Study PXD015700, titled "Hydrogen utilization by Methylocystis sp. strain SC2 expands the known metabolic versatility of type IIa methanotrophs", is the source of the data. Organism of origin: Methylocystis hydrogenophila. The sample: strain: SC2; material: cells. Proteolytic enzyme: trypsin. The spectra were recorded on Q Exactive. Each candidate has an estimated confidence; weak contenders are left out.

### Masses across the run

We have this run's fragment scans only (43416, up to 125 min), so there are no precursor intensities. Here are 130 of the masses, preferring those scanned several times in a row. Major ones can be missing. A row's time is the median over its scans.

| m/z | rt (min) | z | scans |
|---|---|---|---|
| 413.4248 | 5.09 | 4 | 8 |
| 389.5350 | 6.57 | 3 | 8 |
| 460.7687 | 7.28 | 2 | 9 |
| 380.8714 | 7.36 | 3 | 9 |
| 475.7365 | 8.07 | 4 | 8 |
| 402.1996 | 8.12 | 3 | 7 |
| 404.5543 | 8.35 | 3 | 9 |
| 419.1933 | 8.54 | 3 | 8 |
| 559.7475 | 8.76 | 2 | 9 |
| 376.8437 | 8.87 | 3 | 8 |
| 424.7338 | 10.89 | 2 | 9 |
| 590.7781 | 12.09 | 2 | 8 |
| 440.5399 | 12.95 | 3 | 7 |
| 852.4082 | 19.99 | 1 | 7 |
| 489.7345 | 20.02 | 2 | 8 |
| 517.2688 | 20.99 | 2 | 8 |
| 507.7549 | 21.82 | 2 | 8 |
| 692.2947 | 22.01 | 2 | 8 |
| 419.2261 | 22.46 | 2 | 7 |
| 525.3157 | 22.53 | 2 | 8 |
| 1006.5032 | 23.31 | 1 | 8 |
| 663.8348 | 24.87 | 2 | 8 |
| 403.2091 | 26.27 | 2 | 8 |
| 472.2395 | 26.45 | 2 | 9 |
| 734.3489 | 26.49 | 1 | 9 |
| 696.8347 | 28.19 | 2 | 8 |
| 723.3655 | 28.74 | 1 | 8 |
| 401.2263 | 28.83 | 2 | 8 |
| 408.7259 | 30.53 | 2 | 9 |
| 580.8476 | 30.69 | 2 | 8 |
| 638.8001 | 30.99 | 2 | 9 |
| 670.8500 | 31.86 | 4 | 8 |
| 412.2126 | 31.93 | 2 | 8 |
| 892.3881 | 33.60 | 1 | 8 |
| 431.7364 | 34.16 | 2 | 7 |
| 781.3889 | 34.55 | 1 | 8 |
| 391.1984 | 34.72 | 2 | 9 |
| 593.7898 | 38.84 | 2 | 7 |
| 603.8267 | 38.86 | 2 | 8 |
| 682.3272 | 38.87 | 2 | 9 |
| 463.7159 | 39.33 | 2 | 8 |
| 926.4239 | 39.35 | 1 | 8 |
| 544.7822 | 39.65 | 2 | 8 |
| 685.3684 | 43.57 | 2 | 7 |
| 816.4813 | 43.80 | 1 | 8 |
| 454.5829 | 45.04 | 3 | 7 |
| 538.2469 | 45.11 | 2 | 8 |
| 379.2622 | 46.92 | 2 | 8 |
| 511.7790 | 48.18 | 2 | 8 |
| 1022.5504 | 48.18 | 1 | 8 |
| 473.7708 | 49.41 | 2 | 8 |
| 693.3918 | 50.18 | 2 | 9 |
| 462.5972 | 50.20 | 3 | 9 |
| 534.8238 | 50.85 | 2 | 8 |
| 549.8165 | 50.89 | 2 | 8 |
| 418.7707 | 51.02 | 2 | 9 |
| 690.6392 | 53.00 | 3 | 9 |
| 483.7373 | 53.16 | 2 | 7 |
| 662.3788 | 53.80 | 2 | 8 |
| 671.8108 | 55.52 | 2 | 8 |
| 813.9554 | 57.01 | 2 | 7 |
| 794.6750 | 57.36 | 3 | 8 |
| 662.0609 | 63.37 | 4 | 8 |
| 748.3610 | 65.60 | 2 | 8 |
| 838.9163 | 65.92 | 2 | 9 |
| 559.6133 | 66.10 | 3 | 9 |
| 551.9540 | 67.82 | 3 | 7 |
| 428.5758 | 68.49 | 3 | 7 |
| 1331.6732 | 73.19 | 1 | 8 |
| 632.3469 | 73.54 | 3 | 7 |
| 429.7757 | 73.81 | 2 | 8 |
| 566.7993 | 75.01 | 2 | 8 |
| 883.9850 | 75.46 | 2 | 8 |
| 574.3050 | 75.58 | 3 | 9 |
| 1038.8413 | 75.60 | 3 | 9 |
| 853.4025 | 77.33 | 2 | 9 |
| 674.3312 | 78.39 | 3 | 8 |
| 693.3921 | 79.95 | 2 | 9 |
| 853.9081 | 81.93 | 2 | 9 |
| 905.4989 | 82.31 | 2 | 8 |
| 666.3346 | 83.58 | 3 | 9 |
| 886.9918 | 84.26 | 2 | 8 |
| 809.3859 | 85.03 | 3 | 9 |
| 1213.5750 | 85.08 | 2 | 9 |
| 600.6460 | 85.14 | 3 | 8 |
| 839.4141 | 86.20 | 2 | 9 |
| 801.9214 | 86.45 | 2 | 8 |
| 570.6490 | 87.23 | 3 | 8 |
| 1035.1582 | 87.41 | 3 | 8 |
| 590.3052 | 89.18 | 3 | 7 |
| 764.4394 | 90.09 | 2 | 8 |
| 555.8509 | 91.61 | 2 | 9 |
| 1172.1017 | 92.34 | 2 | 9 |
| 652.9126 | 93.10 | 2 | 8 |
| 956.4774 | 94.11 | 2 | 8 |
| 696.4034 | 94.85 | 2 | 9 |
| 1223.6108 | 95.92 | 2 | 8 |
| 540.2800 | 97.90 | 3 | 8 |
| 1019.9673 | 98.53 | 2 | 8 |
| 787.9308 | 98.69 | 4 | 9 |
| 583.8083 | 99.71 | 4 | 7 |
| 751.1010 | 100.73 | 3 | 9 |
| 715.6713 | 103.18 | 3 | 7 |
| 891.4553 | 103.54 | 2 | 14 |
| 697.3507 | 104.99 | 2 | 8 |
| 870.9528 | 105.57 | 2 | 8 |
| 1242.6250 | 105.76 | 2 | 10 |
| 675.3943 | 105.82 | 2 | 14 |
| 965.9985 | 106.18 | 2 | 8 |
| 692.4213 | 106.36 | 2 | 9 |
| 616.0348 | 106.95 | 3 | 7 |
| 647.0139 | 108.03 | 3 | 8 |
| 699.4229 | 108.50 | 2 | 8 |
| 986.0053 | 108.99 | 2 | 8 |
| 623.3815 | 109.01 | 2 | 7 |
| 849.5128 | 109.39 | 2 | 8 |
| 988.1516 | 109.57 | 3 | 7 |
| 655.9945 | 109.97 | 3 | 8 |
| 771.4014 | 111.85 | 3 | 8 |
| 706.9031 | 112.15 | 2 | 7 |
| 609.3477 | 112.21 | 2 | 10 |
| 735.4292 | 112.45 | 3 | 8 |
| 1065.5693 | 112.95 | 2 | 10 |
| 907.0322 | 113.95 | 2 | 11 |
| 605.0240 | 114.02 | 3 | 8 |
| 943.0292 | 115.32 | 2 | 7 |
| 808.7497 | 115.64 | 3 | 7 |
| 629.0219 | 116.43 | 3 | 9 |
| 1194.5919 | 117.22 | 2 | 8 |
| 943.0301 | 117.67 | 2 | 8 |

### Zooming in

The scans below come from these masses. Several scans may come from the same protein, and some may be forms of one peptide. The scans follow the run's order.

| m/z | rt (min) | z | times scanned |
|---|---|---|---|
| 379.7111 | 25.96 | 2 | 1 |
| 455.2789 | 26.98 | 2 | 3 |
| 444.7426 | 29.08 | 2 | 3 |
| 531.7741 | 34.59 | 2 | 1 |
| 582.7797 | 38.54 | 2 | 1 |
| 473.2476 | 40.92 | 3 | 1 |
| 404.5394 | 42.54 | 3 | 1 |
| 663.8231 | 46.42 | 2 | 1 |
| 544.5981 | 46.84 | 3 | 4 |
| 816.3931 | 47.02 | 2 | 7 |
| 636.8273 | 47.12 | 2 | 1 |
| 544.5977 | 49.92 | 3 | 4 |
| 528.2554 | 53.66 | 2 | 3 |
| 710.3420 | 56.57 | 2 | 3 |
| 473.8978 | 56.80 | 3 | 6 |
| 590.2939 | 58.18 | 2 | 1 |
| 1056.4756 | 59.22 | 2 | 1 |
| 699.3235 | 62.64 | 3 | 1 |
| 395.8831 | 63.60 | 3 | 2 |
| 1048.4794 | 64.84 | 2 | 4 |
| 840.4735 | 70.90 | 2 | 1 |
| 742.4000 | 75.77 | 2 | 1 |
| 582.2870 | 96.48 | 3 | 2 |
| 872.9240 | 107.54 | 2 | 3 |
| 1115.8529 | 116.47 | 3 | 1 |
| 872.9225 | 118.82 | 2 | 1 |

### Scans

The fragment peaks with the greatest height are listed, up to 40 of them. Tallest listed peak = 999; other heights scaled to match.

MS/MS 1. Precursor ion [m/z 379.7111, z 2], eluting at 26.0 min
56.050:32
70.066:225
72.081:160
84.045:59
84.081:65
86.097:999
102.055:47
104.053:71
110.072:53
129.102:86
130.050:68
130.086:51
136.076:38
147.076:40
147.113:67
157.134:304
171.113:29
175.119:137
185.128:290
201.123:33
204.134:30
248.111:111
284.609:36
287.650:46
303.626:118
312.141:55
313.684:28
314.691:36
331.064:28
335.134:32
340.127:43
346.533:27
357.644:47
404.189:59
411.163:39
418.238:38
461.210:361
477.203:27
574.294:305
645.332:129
Proposed peptide: LALGGGDR [strong, 85%]
From: Biopolymer transport protein ExbB (exbB, A0A3G8M8V0, Methylocystis rosea)
Annotated peaks: 86.097: immonium L/I, 157.134: a2, 171.113: LG internal, 175.119: y1, 185.128: b2, 287.650: y6 2+, 404.189: y4, 461.210: y5, 574.294: y6, 645.332: y7

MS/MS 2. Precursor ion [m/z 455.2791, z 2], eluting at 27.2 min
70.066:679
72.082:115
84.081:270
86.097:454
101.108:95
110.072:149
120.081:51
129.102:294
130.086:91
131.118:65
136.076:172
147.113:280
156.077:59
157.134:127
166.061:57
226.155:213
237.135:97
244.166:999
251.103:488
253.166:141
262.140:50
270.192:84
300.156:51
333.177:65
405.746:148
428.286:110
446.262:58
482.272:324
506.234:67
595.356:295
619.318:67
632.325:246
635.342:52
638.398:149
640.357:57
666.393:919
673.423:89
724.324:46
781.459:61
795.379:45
Proposed peptide: LRPDLAPK [strong, 95%]
From: Peptidyl-prolyl cis-trans isomerase (F7D13_15625, A0ABX6EMY8, Methylocystis rosea)
Annotated peaks: 70.066: immonium P, 84.081: immonium K-NH3, 86.097: immonium L/I, 101.108: immonium K, 129.102: y1-H2O, 130.086: y1-NH3, 147.113: y1, 226.155: y2-H2O, 244.166: y2, 253.166: b2-NH3, 270.192: b2, 300.156: DLA internal, 428.286: y4, 482.272: b4, 595.356: b5, 638.398: a6, 666.393: b6

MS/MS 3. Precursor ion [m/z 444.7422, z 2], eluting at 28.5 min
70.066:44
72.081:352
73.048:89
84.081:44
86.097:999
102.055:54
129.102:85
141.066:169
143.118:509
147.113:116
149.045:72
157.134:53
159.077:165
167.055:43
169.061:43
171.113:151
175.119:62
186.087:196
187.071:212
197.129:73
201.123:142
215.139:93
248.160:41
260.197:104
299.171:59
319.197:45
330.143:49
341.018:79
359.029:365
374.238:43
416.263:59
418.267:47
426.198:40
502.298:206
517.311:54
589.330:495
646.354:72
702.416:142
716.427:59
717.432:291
Proposed peptide: ADLSGANLK [very strong, 99%]
From: Pentapeptide repeat-containing protein (EHO51_06240, A0A3G8M314, Methylocystis rosea)
Annotated peaks: 84.081: immonium K-NH3, 86.097: immonium L/I, 129.102: y1-H2O, 147.113: y1, 159.077: a2, 169.061: b2-H2O, 186.087: AN internal, 187.071: b2, 201.123: LS internal, 260.197: y2, 299.171: ANL internal, 330.143: SGAN internal, 374.238: y3, 426.198: b5-H2O, 502.298: y5, 589.330: y6, 702.416: y7

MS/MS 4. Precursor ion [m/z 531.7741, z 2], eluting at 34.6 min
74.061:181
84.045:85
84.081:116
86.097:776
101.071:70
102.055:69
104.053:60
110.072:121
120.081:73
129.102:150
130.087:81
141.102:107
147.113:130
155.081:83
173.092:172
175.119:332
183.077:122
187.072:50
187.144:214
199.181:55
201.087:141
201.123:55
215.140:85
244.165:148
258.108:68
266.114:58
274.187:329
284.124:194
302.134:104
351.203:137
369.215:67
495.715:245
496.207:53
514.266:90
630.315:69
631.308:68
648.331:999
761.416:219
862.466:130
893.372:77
Proposed peptide: EATLDGTSLR [strong, 90%]
From: a variant or close relative of Pentapeptide repeat-containing protein (EHO51_06240, A0A3G8M314, Methylocystis rosea)
Annotated peaks: 74.061: immonium T, 84.045: immonium E-H2O, 86.097: immonium L/I, 102.055: a1, 173.092: a2, 175.119: y1, 183.077: b2-H2O, 187.144: TL-CO internal, 201.087: b2, 201.123: SL internal, 215.140: TL internal, 284.124: b3-H2O, 302.134: b3, 630.315: y6-H2O, 631.308: y6-NH3, 648.331: y6, 761.416: y7, 862.466: y8

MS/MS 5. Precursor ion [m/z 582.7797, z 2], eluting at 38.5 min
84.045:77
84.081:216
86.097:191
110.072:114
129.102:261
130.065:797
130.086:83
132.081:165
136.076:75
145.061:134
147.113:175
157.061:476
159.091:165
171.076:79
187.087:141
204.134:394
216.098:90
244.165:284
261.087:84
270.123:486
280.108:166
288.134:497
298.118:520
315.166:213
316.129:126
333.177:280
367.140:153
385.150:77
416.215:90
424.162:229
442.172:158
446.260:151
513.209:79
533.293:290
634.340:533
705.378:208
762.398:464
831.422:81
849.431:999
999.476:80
Proposed peptide: EWSGATSIEGK [very strong, 99%]
From: L,D-transpeptidase (EHO51_07100, A0A3G8M4E2, Methylocystis rosea)
Annotated peaks: 84.045: immonium E-H2O, 84.081: immonium K-NH3, 86.097: immonium L/I, 129.102: y1-H2O, 130.086: y1-NH3, 145.061: SG internal, 147.113: y1, 159.091: immonium W, 204.134: y2, 216.098: SGA internal, 288.134: a2, 298.118: b2-H2O, 315.166: y3-H2O, 316.129: b2, 333.177: y3, 385.150: b3-H2O, 416.215: y9-H2O 2+, 442.172: b4-H2O, 446.260: y4, 513.209: b5-H2O, 533.293: y5, 634.340: y6, 705.378: y7, 762.398: y8, 831.422: y9-H2O, 849.431: y9

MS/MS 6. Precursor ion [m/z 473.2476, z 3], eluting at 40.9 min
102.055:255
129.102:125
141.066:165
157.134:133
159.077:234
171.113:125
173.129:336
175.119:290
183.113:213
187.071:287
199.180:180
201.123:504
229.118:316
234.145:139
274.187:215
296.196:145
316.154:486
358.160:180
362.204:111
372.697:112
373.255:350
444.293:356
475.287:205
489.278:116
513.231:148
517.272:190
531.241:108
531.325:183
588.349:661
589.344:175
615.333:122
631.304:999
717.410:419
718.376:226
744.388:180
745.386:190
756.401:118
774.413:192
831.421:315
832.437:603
Proposed peptide: SPGTTSLGEGSAVVR [very strong, 99%]
From: Energy transducer TonB (F7D13_11005, A0ABX6EJ95, Methylocystis rosea)
Annotated peaks: 102.055: immonium E, 175.119: y1, 274.187: y2, 373.255: y3, 444.293: y4, 513.231: b6-H2O, 531.241: b6, 531.325: y5, 588.349: y6, 756.401: y8-H2O, 774.413: y8

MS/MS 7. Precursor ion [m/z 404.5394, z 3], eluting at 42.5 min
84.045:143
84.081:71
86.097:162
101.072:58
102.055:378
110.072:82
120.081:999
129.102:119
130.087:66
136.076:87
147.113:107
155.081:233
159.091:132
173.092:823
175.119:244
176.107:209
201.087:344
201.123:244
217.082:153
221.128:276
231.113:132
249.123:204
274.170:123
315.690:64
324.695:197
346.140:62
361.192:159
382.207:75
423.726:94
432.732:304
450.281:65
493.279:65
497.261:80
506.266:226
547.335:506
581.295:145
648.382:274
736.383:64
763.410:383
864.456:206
Proposed peptide: AEFTDTPFKR [very strong, 99%]
From: Peptidyl-prolyl cis-trans isomerase (F7D13_15625, A0ABX6EMY8, Methylocystis rosea)
Annotated peaks: 84.045: immonium E-H2O, 84.081: immonium K-NH3, 102.055: immonium E, 120.081: immonium F, 173.092: a2, 175.119: y1, 201.087: b2, 217.082: TD internal, 221.128: FT-CO internal, 231.113: FT-H2O internal, 249.123: FT internal, 274.170: y4 2+, 315.690: y5-H2O 2+, 324.695: y5 2+, 382.207: y6 2+, 423.726: y7-H2O 2+, 432.732: y7 2+, 450.281: y3, 497.261: y8-H2O 2+, 506.266: y8 2+, 547.335: y4, 648.382: y5, 763.410: y6, 864.456: y7

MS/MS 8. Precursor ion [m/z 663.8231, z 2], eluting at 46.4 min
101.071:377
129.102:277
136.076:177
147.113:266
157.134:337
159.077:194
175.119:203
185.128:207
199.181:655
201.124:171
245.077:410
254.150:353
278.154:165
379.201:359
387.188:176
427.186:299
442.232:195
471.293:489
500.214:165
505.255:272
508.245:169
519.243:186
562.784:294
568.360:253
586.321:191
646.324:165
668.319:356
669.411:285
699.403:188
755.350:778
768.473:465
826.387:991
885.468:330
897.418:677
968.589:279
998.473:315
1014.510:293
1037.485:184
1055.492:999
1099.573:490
Proposed peptide: ASIGTAASYGC[+57.0215]IR [very strong, 99%]
From: L,D-transpeptidase (EHO51_07100, A0A3G8M4E2, Methylocystis rosea)
Annotated peaks: 136.076: immonium Y, 159.077: b2, 175.119: y1, 201.124: SI internal, 254.150: b3-H2O, 505.255: y4, 519.243: y10-H2O 2+, 668.319: y5, 755.350: y6, 826.387: y7, 897.418: y8, 998.473: y9, 1037.485: y10-H2O, 1055.492: y10
Looks chimeric with: ALQEGEIDPVGAK, charge 2, m/z 663.85; its peaks: 147.113: y1, 185.128: b2, 442.232: b4, 471.293: y5, 586.321: y6, 699.403: y7, 885.468: y9, 1014.510: y10

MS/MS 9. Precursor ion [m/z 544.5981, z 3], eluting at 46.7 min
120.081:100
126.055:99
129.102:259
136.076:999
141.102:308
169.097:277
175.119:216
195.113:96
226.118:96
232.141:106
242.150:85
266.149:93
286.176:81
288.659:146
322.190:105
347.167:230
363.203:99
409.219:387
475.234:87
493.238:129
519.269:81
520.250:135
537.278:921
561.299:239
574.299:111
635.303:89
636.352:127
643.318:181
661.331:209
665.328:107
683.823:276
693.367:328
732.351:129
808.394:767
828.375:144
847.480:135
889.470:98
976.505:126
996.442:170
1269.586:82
Proposed peptide: APPPPGGSYDGVQSFR [very strong, 99%]
From: Energy transducer TonB (F7D13_11005, A0ABX6EJ95, Methylocystis rosea)
Annotated peaks: 120.081: immonium F, 136.076: immonium Y, 141.102: a2, 169.097: b2, 175.119: y1, 195.113: PP internal, 266.149: b3, 322.190: y2, 363.203: b4, 409.219: y3, 493.238: PPPGGS internal, 519.269: y4-H2O, 520.250: y4-NH3, 537.278: y4, 574.299: b7, 636.352: y5, 643.318: b8-H2O, 661.331: b8, 683.823: y13 2+, 693.367: y6, 732.351: y14 2+, 808.394: y7, 996.442: b11, 1269.586: y12

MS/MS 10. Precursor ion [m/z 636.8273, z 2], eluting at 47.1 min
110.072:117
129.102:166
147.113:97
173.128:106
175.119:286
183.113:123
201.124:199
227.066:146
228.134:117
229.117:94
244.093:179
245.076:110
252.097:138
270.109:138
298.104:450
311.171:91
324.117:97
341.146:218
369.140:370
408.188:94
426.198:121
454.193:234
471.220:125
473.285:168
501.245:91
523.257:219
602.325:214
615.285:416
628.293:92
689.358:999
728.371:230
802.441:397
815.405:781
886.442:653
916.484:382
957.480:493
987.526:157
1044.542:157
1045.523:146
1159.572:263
Proposed peptide: LDGANLSEANLR [very strong, 99%]
From: Pentapeptide repeat-containing protein (EHO51_06240, A0A3G8M314, Methylocystis rosea)
Annotated peaks: 175.119: y1, 201.124: a2, 229.117: b2, 244.093: DGA internal, 454.193: b5-NH3, 471.220: b5, 473.285: y4, 602.325: y5, 689.358: y6, 802.441: y7, 916.484: y8, 987.526: y9, 1044.542: y10, 1159.572: y11

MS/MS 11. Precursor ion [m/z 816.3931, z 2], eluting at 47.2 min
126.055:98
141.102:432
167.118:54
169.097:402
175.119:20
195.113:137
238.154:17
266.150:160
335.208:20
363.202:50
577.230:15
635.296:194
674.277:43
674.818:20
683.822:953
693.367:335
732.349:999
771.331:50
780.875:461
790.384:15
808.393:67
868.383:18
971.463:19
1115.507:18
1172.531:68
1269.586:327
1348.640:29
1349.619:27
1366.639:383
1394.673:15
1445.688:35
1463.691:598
Same neutral mass as scan 9, at another charge and at about the same time. The peaks in common include scan 9's b3, b4, y1, y6, y7, y12, y13 2+ and y14 2+.
Proposed peptide: APPPPGGSYDGVQSFR [very strong, 99%]
From: Energy transducer TonB (F7D13_11005, A0ABX6EJ95, Methylocystis rosea)
Annotated peaks: 141.102: a2, 167.118: PP-CO internal, 169.097: b2, 175.119: y1, 195.113: PP internal, 238.154: a3, 266.150: b3, 335.208: a4, 363.202: b4, 635.296: y12 2+, 674.818: y13-H2O 2+, 683.822: y13 2+, 693.367: y6, 732.349: y14 2+, 780.875: y15 2+, 790.384: y7-H2O, 808.393: y7, 971.463: y8, 1115.507: y10, 1172.531: y11, 1269.586: y12, 1349.619: y13-NH3, 1366.639: y13, 1445.688: y14-H2O, 1463.691: y14

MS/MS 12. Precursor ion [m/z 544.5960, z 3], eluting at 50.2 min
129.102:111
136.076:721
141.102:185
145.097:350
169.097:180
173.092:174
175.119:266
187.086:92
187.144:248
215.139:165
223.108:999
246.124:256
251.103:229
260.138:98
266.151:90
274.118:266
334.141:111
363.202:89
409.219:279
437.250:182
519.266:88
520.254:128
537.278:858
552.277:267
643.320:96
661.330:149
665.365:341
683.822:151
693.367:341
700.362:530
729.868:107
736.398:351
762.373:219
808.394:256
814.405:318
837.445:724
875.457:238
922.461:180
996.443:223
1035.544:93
Same neutral mass as scan 11, at another charge, but 3 min later. Recurring here: that scan's b2, b3, b4, y1, y6, y7 and y13 2+.
Proposed peptide: APPPPGGSYDGVQSFR [very strong, 99%]
From: Energy transducer TonB (F7D13_11005, A0ABX6EJ95, Methylocystis rosea)
Annotated peaks: 136.076: immonium Y, 141.102: a2, 169.097: b2, 175.119: y1, 260.138: y4-H2O 2+, 266.151: b3, 363.202: b4, 409.219: y3, 519.266: y4-H2O, 520.254: y4-NH3, 537.278: y4, 643.320: b8-H2O, 661.330: b8, 683.822: y13 2+, 693.367: y6, 808.394: y7, 996.443: b11

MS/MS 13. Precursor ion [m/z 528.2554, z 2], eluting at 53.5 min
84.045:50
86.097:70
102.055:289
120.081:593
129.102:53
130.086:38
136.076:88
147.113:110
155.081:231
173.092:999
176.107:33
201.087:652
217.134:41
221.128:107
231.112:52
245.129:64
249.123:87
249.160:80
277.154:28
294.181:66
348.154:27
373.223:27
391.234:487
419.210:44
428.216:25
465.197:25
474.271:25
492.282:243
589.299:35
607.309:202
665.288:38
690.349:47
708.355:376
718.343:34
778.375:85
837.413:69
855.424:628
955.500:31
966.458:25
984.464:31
Compared with scan 7, this peptide measures about 156.10 Da lighter. Recurring here: that scan's b2. Moved by the same mass: scan 7's y3 to 294.181 (y2 here), y4 to 391.234 (y3 here), y5 to 492.282 (y4 here), y6 to 607.309 (y5 here), y7 to 708.355 (y6 here).
Proposed peptide: AEFTDTPFK [very strong, 99%]
From: Peptidyl-prolyl cis-trans isomerase (F7D13_15625, A0ABX6EMY8, Methylocystis rosea)
Annotated peaks: 84.045: immonium E-H2O, 102.055: immonium E, 120.081: immonium F, 129.102: y1-H2O, 130.086: y1-NH3, 147.113: y1, 173.092: a2, 201.087: b2, 217.134: PF-CO internal, 221.128: FT-CO internal, 231.112: FT-H2O internal, 245.129: PF internal, 249.123: FT internal, 277.154: y2-NH3, 294.181: y2, 348.154: b3, 373.223: y3-H2O, 391.234: y3, 419.210: y7-H2O 2+, 428.216: y7 2+, 465.197: FTDT internal, 474.271: y4-H2O, 492.282: y4, 589.299: y5-H2O, 607.309: y5, 690.349: y6-H2O, 708.355: y6, 837.413: y7-H2O, 855.424: y7, 966.458: y8-H2O, 984.464: y8

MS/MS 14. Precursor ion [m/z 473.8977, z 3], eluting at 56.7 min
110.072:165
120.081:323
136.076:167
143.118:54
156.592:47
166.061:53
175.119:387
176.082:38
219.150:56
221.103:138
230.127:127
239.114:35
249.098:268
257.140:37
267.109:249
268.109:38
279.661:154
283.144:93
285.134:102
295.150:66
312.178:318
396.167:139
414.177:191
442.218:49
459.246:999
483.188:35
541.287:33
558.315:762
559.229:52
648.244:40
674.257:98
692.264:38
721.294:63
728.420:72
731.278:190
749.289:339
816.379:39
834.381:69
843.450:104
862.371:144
Proposed peptide: EHFYDGIVFHR [very strong, 99%]
From: Peptidyl-prolyl cis-trans isomerase (F7D13_15625, A0ABX6EMY8, Methylocystis rosea)
Annotated peaks: 110.072: immonium H, 120.081: immonium F, 136.076: immonium Y, 156.592: y2 2+, 175.119: y1, 230.127: y3 2+, 239.114: a2, 249.098: b2-H2O, 257.140: HF-CO internal, 267.109: b2, 279.661: y4 2+, 285.134: HF internal, 295.150: y2-NH3, 312.178: y2, 396.167: b3-H2O, 414.177: b3, 442.218: y3-NH3, 459.246: y3, 483.188: FYDG internal, 541.287: y4-NH3, 558.315: y4, 559.229: b4-H2O, 674.257: b5-H2O, 692.264: b5, 721.294: a6, 728.420: y6, 731.278: b6-H2O, 749.289: b6, 834.381: a7, 843.450: y7, 862.371: b7

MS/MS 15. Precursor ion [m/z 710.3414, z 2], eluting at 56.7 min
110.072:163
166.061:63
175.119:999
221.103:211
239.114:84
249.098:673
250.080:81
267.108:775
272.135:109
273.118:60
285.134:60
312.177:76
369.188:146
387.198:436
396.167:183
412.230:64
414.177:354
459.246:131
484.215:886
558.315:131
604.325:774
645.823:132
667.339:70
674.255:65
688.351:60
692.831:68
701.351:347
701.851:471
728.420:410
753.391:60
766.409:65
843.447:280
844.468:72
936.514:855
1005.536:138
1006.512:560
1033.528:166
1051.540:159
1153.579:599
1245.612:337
The same neutral mass as scan 14, at another charge and at about the same time. Recurring here: that scan's b2, b3, y1, y2, y3, y4, y6 and y7.
Proposed peptide: EHFYDGIVFHR [very strong, 99%]
From: Peptidyl-prolyl cis-trans isomerase (F7D13_15625, A0ABX6EMY8, Methylocystis rosea)
Annotated peaks: 110.072: immonium H, 175.119: y1, 239.114: a2, 249.098: b2-H2O, 267.108: b2, 285.134: HF internal, 312.177: y2, 396.167: b3-H2O, 414.177: b3, 459.246: y3, 558.315: y4, 645.823: y10 2+, 674.255: b5-H2O, 728.420: y6, 843.447: y7, 1006.512: y8, 1153.579: y9

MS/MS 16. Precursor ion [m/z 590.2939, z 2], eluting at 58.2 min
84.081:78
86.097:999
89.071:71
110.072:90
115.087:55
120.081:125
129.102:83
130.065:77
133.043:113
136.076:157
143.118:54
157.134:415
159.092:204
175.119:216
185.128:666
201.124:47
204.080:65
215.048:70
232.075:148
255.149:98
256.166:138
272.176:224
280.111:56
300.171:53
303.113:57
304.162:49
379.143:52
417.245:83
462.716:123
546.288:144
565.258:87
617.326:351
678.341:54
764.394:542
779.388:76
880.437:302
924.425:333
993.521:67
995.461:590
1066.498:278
Proposed peptide: IAAC[+57.0215]FAEIER [very strong, 99%]
From: Biopolymer transport protein ExbB (exbB, A0A3G8M8V0, Methylocystis rosea)
Annotated peaks: 86.097: immonium L/I, 120.081: immonium F, 133.043: immonium C(cam), 157.134: a2, 175.119: y1, 185.128: b2, 204.080: AC[+57.0215]-CO internal, 232.075: AC[+57.0215] internal, 256.166: b3, 303.113: AAC[+57.0215] internal, 304.162: y2, 379.143: AC[+57.0215]F internal, 417.245: y3, 462.716: y7 2+, 546.288: y4, 617.326: y5, 764.394: y6, 924.425: y7, 995.461: y8, 1066.498: y9

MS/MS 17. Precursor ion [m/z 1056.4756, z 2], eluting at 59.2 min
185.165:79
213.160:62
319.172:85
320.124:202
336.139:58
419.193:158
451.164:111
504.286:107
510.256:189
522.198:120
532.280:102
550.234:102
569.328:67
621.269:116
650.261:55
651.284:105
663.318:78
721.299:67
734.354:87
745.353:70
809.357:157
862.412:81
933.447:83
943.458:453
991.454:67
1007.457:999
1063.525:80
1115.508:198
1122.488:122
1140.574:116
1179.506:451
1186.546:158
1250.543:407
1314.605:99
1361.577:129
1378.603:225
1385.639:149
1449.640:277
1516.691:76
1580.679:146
Proposed peptide: VIDGFMAQAGDPTGTGM[+15.9949]QGSR [very strong, 99%]
From: Peptidyl-prolyl cis-trans isomerase (F7D13_15625, A0ABX6EMY8, Methylocystis rosea)
Annotated peaks: 185.165: a2, 213.160: b2, 319.172: y3, 320.124: DGF internal, 336.139: GFM internal, 451.164: DGFM internal, 532.280: b5, 651.284: y6, 663.318: b6, 734.354: b7, 809.357: y8, 862.412: b8, 933.447: b9, 943.458: y10-CH4SO, 1007.457: y10, 1115.508: y12-CH4SO, 1122.488: y11, 1179.506: y12, 1186.546: y13-CH4SO, 1250.543: y13, 1314.605: y14-CH4SO, 1361.577: y14-NH3, 1378.603: y14, 1385.639: y15-CH4SO, 1449.640: y15, 1516.691: y16-CH4SO, 1580.679: y16

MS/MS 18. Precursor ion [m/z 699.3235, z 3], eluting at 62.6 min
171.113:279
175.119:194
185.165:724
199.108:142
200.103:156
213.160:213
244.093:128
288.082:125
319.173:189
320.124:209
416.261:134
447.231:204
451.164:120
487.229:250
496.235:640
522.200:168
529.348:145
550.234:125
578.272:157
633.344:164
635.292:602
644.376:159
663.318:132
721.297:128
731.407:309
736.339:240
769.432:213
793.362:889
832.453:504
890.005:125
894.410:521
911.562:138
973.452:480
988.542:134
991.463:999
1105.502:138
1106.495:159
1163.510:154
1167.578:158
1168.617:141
Relative to scan 17, the neutral mass is about 15.99 Da lighter. Shared peaks include that scan's b2, b6 and y3. Shifted by that mass: that scan's y6 to 635.292, y8 to 793.362, y10 to 991.463, y11 to 1106.495, y12 to 1163.510.
Proposed peptide: VIDGFMAQAGDPTGTGMQGSR [very strong, 99%]
From: Peptidyl-prolyl cis-trans isomerase (F7D13_15625, A0ABX6EMY8, Methylocystis rosea)
Annotated peaks: 171.113: PT-CO internal, 175.119: y1, 185.165: a2, 199.108: PT internal, 200.103: AQ internal, 213.160: b2, 244.093: AGD internal, 319.173: y3, 320.124: DGF internal, 447.231: y4, 451.164: DGFM internal, 487.229: y10-H2O 2+, 496.235: y10 2+, 578.272: y5, 635.292: y6, 663.318: b6, 736.339: y7, 793.362: y8, 894.410: y9, 973.452: b10-NH3, 991.463: y10, 1105.502: b11, 1106.495: y11, 1163.510: y12

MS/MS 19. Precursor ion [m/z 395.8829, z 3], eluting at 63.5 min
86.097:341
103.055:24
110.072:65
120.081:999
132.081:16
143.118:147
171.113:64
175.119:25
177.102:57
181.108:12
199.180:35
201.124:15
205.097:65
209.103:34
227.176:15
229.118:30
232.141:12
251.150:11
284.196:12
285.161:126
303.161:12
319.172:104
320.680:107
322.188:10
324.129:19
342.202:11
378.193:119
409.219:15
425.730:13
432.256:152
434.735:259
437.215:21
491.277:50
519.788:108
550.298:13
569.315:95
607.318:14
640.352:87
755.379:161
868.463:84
Proposed peptide: no confident match

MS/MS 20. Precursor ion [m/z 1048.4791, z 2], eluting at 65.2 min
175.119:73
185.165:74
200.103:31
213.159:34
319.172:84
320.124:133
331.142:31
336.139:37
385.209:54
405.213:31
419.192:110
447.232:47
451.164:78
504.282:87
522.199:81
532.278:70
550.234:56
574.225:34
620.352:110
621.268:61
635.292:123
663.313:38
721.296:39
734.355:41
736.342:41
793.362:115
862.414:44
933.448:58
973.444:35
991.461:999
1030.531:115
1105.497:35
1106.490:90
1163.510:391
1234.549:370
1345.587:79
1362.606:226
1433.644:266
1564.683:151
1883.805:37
Same neutral mass as scan 18, at another charge, but 3 min later. The peaks in common include that scan's y3, y4, y6, y7, y8, y10, y11 and y12.
Proposed peptide: VIDGFMAQAGDPTGTGMQGSR [very strong, 99%]
From: Peptidyl-prolyl cis-trans isomerase (F7D13_15625, A0ABX6EMY8, Methylocystis rosea)
Annotated peaks: 175.119: y1, 185.165: a2, 200.103: AQ internal, 213.159: b2, 319.172: y3, 320.124: DGF internal, 331.142: MAQ internal, 336.139: GFM internal, 385.209: b4, 447.232: y4, 451.164: DGFM internal, 504.282: a5, 532.278: b5, 635.292: y6, 663.313: b6, 734.355: b7, 736.342: y7, 793.362: y8, 862.414: b8, 933.448: b9, 973.444: b10-NH3, 991.461: y10, 1105.497: b11, 1106.490: y11, 1163.510: y12, 1234.549: y13, 1345.587: y14-NH3, 1362.606: y14, 1433.644: y15, 1564.683: y16, 1883.805: y19

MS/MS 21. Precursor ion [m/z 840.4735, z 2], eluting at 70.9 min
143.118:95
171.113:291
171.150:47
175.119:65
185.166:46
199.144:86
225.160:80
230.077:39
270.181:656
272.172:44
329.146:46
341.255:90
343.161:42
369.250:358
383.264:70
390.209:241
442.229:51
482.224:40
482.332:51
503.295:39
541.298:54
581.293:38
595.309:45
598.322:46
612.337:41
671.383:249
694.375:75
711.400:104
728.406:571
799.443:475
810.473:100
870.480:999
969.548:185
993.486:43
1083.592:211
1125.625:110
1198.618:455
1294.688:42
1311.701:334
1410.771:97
Proposed peptide: AVVVIDNVAAGPAIGGTR [very strong, 99%]
From: Glutamate dehydrogenase (EHO51_11165, A0A3G8M5K5, Methylocystis rosea)
Annotated peaks: 143.118: a2, 171.113: b2, 171.150: VV-CO internal, 175.119: y1, 199.144: VV internal, 230.077: DN internal, 270.181: b3, 329.146: DNV internal, 341.255: a4, 343.161: IDN internal, 369.250: b4, 390.209: y4, 442.229: VIDN internal, 482.332: b5, 503.295: y5, 671.383: y7, 694.375: b7-NH3, 711.400: b7, 728.406: y8, 799.443: y9, 810.473: b8, 870.480: y10, 969.548: y11, 1083.592: y12, 1198.618: y13, 1311.701: y14, 1410.771: y15

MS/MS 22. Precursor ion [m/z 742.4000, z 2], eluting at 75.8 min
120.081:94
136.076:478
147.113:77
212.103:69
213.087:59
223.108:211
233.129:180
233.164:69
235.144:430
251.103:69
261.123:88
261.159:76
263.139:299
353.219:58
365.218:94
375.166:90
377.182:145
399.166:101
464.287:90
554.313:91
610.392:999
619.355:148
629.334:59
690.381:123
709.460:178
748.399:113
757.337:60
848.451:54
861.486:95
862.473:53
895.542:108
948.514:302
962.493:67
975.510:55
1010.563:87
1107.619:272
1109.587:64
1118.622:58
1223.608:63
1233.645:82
Proposed peptide: YVNPDWVPPAVVK [very strong, 99%]
From: L,D-transpeptidase (EHO51_07100, A0A3G8M4E2, Methylocystis rosea)
Annotated peaks: 136.076: immonium Y, 147.113: y1, 212.103: NP internal, 213.087: PD internal, 235.144: a2, 263.139: b2, 365.218: VPPA internal, 377.182: b3, 399.166: PDW internal, 464.287: PPAVV internal, 554.313: y10 2+, 610.392: y6, 709.460: y7, 757.337: b6-H2O, 895.542: y8, 1010.563: y9, 1107.619: y10

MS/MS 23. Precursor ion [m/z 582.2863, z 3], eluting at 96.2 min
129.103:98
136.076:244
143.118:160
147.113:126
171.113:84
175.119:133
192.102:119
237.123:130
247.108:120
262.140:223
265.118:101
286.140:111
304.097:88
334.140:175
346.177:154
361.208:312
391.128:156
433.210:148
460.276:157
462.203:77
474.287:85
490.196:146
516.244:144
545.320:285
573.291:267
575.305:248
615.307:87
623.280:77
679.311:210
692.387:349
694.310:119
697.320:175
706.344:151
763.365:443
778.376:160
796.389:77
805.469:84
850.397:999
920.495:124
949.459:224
Proposed peptide: YTVFGEVVSGMDVVDK [very strong, 99%]
From: Peptidyl-prolyl cis-trans isomerase (F7D13_15625, A0ABX6EMY8, Methylocystis rosea)
Annotated peaks: 129.103: y1-H2O, 136.076: immonium Y, 147.113: y1, 237.123: a2, 247.108: b2-H2O, 262.140: y2, 265.118: b2, 286.140: GEV internal, 304.097: GMD internal, 334.140: FGE internal, 346.177: b3-H2O, 361.208: y3, 391.128: SGMD internal, 433.210: VFGE internal, 460.276: y4, 575.305: y5, 679.311: b6-H2O, 697.320: b6, 706.344: y6, 763.365: y7, 778.376: b7-H2O, 796.389: b7, 850.397: y8, 949.459: y9

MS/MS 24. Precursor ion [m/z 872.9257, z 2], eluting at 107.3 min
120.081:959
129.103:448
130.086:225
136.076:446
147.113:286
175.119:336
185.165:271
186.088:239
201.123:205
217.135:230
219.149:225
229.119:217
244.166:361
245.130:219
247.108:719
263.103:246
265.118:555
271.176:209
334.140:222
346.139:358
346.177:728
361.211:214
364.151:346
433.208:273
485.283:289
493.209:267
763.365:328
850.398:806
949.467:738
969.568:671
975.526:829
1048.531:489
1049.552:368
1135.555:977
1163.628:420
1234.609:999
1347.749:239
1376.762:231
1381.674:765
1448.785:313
Same neutral mass as scan 23, in a different charge state, but 11 min later. The peaks in common include that scan's b2, y1, y3, y7, y8 and y9.
Proposed peptide: YTVFGEVVSGMDVVDK [very strong, 99%]
From: Peptidyl-prolyl cis-trans isomerase (F7D13_15625, A0ABX6EMY8, Methylocystis rosea)
Annotated peaks: 120.081: immonium F, 129.103: y1-H2O, 130.086: y1-NH3, 136.076: immonium Y, 147.113: y1, 201.123: TV internal, 229.119: EV internal, 247.108: b2-H2O, 265.118: b2, 334.140: FGE internal, 346.177: b3-H2O, 361.211: y3, 433.208: VFGE internal, 763.365: y7, 850.398: y8, 949.467: y9, 1048.531: y10, 1234.609: y12, 1381.674: y13

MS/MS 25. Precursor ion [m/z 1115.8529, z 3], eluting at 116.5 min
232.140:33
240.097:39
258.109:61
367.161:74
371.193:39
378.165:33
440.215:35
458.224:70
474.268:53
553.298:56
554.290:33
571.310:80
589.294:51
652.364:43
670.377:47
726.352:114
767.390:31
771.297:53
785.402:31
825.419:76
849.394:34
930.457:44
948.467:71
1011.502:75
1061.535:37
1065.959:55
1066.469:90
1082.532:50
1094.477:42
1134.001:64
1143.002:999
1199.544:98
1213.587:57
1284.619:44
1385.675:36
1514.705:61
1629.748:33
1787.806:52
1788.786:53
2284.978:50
Proposed peptide: SIEQLVDYIPGPDMGTDETAMAWVHDEIGR [very strong, 99%]
From: Glutamate dehydrogenase (EHO51_11165, A0A3G8M5K5, Methylocystis rosea)
Annotated peaks: 232.140: y2, 240.097: EQ-H2O internal, 258.109: EQ internal, 367.161: PGPD internal, 371.193: IEQ internal, 378.165: VDY internal, 440.215: b4-H2O, 458.224: b4, 474.268: y4, 553.298: b5-H2O, 554.290: b5-NH3, 571.310: b5, 589.294: y5, 652.364: b6-H2O, 670.377: b6, 726.352: y6, 767.390: b7-H2O, 785.402: b7, 825.419: y7, 930.457: b8-H2O, 948.467: b8, 1011.502: y8, 1065.959: y19 2+, 1066.469: y19 2+ iso1, 1082.532: y9, 1094.477: y20 2+, 1134.001: y21-H2O 2+, 1143.002: y21 2+, 1199.544: y22 2+, 1213.587: y10, 1284.619: y11, 1385.675: y12, 1514.705: y13, 1629.748: y14, 1787.806: y16, 2284.978: y21

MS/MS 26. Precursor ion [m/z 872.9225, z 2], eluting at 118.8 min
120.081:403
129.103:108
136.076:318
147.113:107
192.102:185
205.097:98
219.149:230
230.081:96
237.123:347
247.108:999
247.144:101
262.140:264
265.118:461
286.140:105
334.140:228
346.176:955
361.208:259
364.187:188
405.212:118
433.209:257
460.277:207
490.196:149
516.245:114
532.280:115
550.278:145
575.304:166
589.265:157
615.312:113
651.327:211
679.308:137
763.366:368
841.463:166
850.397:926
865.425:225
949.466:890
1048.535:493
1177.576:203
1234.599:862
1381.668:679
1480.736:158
Same precursor as scan 24, but 11 min later. Recurring here: scan 24's y1, y3, y7, y8, y9, y10, y12 and y13.
Proposed peptide: YTVFGEVVSGMDVVDK [very strong, 99%]
From: Peptidyl-prolyl cis-trans isomerase (F7D13_15625, A0ABX6EMY8, Methylocystis rosea)
Annotated peaks: 120.081: immonium F, 129.103: y1-H2O, 136.076: immonium Y, 147.113: y1, 205.097: FG internal, 219.149: VF-CO internal, 237.123: a2, 247.108: b2-H2O, 247.144: VF internal, 262.140: y2, 265.118: b2, 286.140: GEV internal, 334.140: FGE internal, 346.176: b3-H2O, 361.208: y3, 364.187: b3, 405.212: TVFG internal, 433.209: VFGE internal, 460.277: y4, 575.304: y5, 679.308: b6-H2O, 763.366: y7, 850.397: y8, 949.466: y9, 1048.535: y10, 1177.576: y11, 1234.599: y12, 1381.668: y13, 1480.736: y14

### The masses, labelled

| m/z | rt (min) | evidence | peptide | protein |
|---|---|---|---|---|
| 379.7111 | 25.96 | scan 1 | LALGGGDR | exbB |
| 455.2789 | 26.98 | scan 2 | LRPDLAPK | Peptidyl-prolyl cis-trans isomerase (A0ABX6EMY8) |
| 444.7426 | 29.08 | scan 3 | ADLSGANLK | Pentapeptide repeat-containing protein (A0A3G8M314) |
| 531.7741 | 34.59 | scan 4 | EATLDGTSLR | a variant or close relative of Pentapeptide repeat-containing protein (A0A3G8M314) |
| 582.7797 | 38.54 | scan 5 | EWSGATSIEGK | L,D-transpeptidase (A0A3G8M4E2) |
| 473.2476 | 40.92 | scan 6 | SPGTTSLGEGSAVVR | Energy transducer TonB (A0ABX6EJ95) |
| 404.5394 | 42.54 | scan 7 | AEFTDTPFKR | Peptidyl-prolyl cis-trans isomerase (A0ABX6EMY8) |
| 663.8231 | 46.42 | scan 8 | ASIGTAASYGC[+57.0215]IR | L,D-transpeptidase (A0A3G8M4E2) |
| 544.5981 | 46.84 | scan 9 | APPPPGGSYDGVQSFR | Energy transducer TonB (A0ABX6EJ95) |
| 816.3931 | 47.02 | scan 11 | APPPPGGSYDGVQSFR | Energy transducer TonB (A0ABX6EJ95) |
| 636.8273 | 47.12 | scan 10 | LDGANLSEANLR | Pentapeptide repeat-containing protein (A0A3G8M314) |
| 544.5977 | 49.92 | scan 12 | APPPPGGSYDGVQSFR | Energy transducer TonB (A0ABX6EJ95) |
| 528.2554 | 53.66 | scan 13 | AEFTDTPFK | Peptidyl-prolyl cis-trans isomerase (A0ABX6EMY8) |
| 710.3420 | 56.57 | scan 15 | EHFYDGIVFHR | Peptidyl-prolyl cis-trans isomerase (A0ABX6EMY8) |
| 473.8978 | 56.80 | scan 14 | EHFYDGIVFHR | Peptidyl-prolyl cis-trans isomerase (A0ABX6EMY8) |
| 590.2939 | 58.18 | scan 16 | IAAC[+57.0215]FAEIER | exbB |
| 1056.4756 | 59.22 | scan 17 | VIDGFMAQAGDPTGTGM[+15.9949]QGSR | Peptidyl-prolyl cis-trans isomerase (A0ABX6EMY8) |
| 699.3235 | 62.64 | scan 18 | VIDGFMAQAGDPTGTGMQGSR | Peptidyl-prolyl cis-trans isomerase (A0ABX6EMY8) |
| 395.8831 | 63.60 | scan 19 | unknown | - |
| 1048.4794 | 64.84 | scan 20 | VIDGFMAQAGDPTGTGMQGSR | Peptidyl-prolyl cis-trans isomerase (A0ABX6EMY8) |
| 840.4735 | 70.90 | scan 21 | AVVVIDNVAAGPAIGGTR | Glutamate dehydrogenase (A0A3G8M5K5) |
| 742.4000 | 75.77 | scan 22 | YVNPDWVPPAVVK | L,D-transpeptidase (A0A3G8M4E2) |
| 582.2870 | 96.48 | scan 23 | YTVFGEVVSGMDVVDK | Peptidyl-prolyl cis-trans isomerase (A0ABX6EMY8) |
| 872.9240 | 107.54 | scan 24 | YTVFGEVVSGMDVVDK | Peptidyl-prolyl cis-trans isomerase (A0ABX6EMY8) |
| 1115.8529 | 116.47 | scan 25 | SIEQLVDYIPGPDMGTDETAMAWVHDEIGR | Glutamate dehydrogenase (A0A3G8M5K5) |
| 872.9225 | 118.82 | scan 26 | YTVFGEVVSGMDVVDK | Peptidyl-prolyl cis-trans isomerase (A0ABX6EMY8) |

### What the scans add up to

- Scans 1 and 16: 2 peptides of Biopolymer transport protein ExbB (exbB, A0A3G8M8V0, Methylocystis rosea). These scans cover residues 105-112 and 141-150 of its 269 residues.
- Scans 2, 7, 13, 14, 15, 17, 18, 20, 23, 24 and 26: 6 peptides of Peptidyl-prolyl cis-trans isomerase (F7D13_15625, A0ABX6EMY8, Methylocystis rosea). These scans cover residues 43-50, 61-92, 98-107 and 140-155 of its 183 residues.
- Scans 3, 4 and 10: 3 peptides of Pentapeptide repeat-containing protein (EHO51_06240, A0A3G8M314, Methylocystis rosea) or of its close relatives.
- Scans 5, 8 and 22: 3 peptides of L,D-transpeptidase (EHO51_07100, A0A3G8M4E2, Methylocystis rosea). These scans cover residues 64-87 and 129-141 of its 164 residues.
- Scans 6, 9, 11 and 12: 2 peptides of Energy transducer TonB (F7D13_11005, A0ABX6EJ95, Methylocystis rosea). These scans cover residues 107-121 and 156-171 of its 173 residues.
- Scans 21 and 25: 2 peptides of Glutamate dehydrogenase (EHO51_11165, A0A3G8M5K5, Methylocystis rosea). These scans cover residues 33-50 and 106-135 of its 373 residues.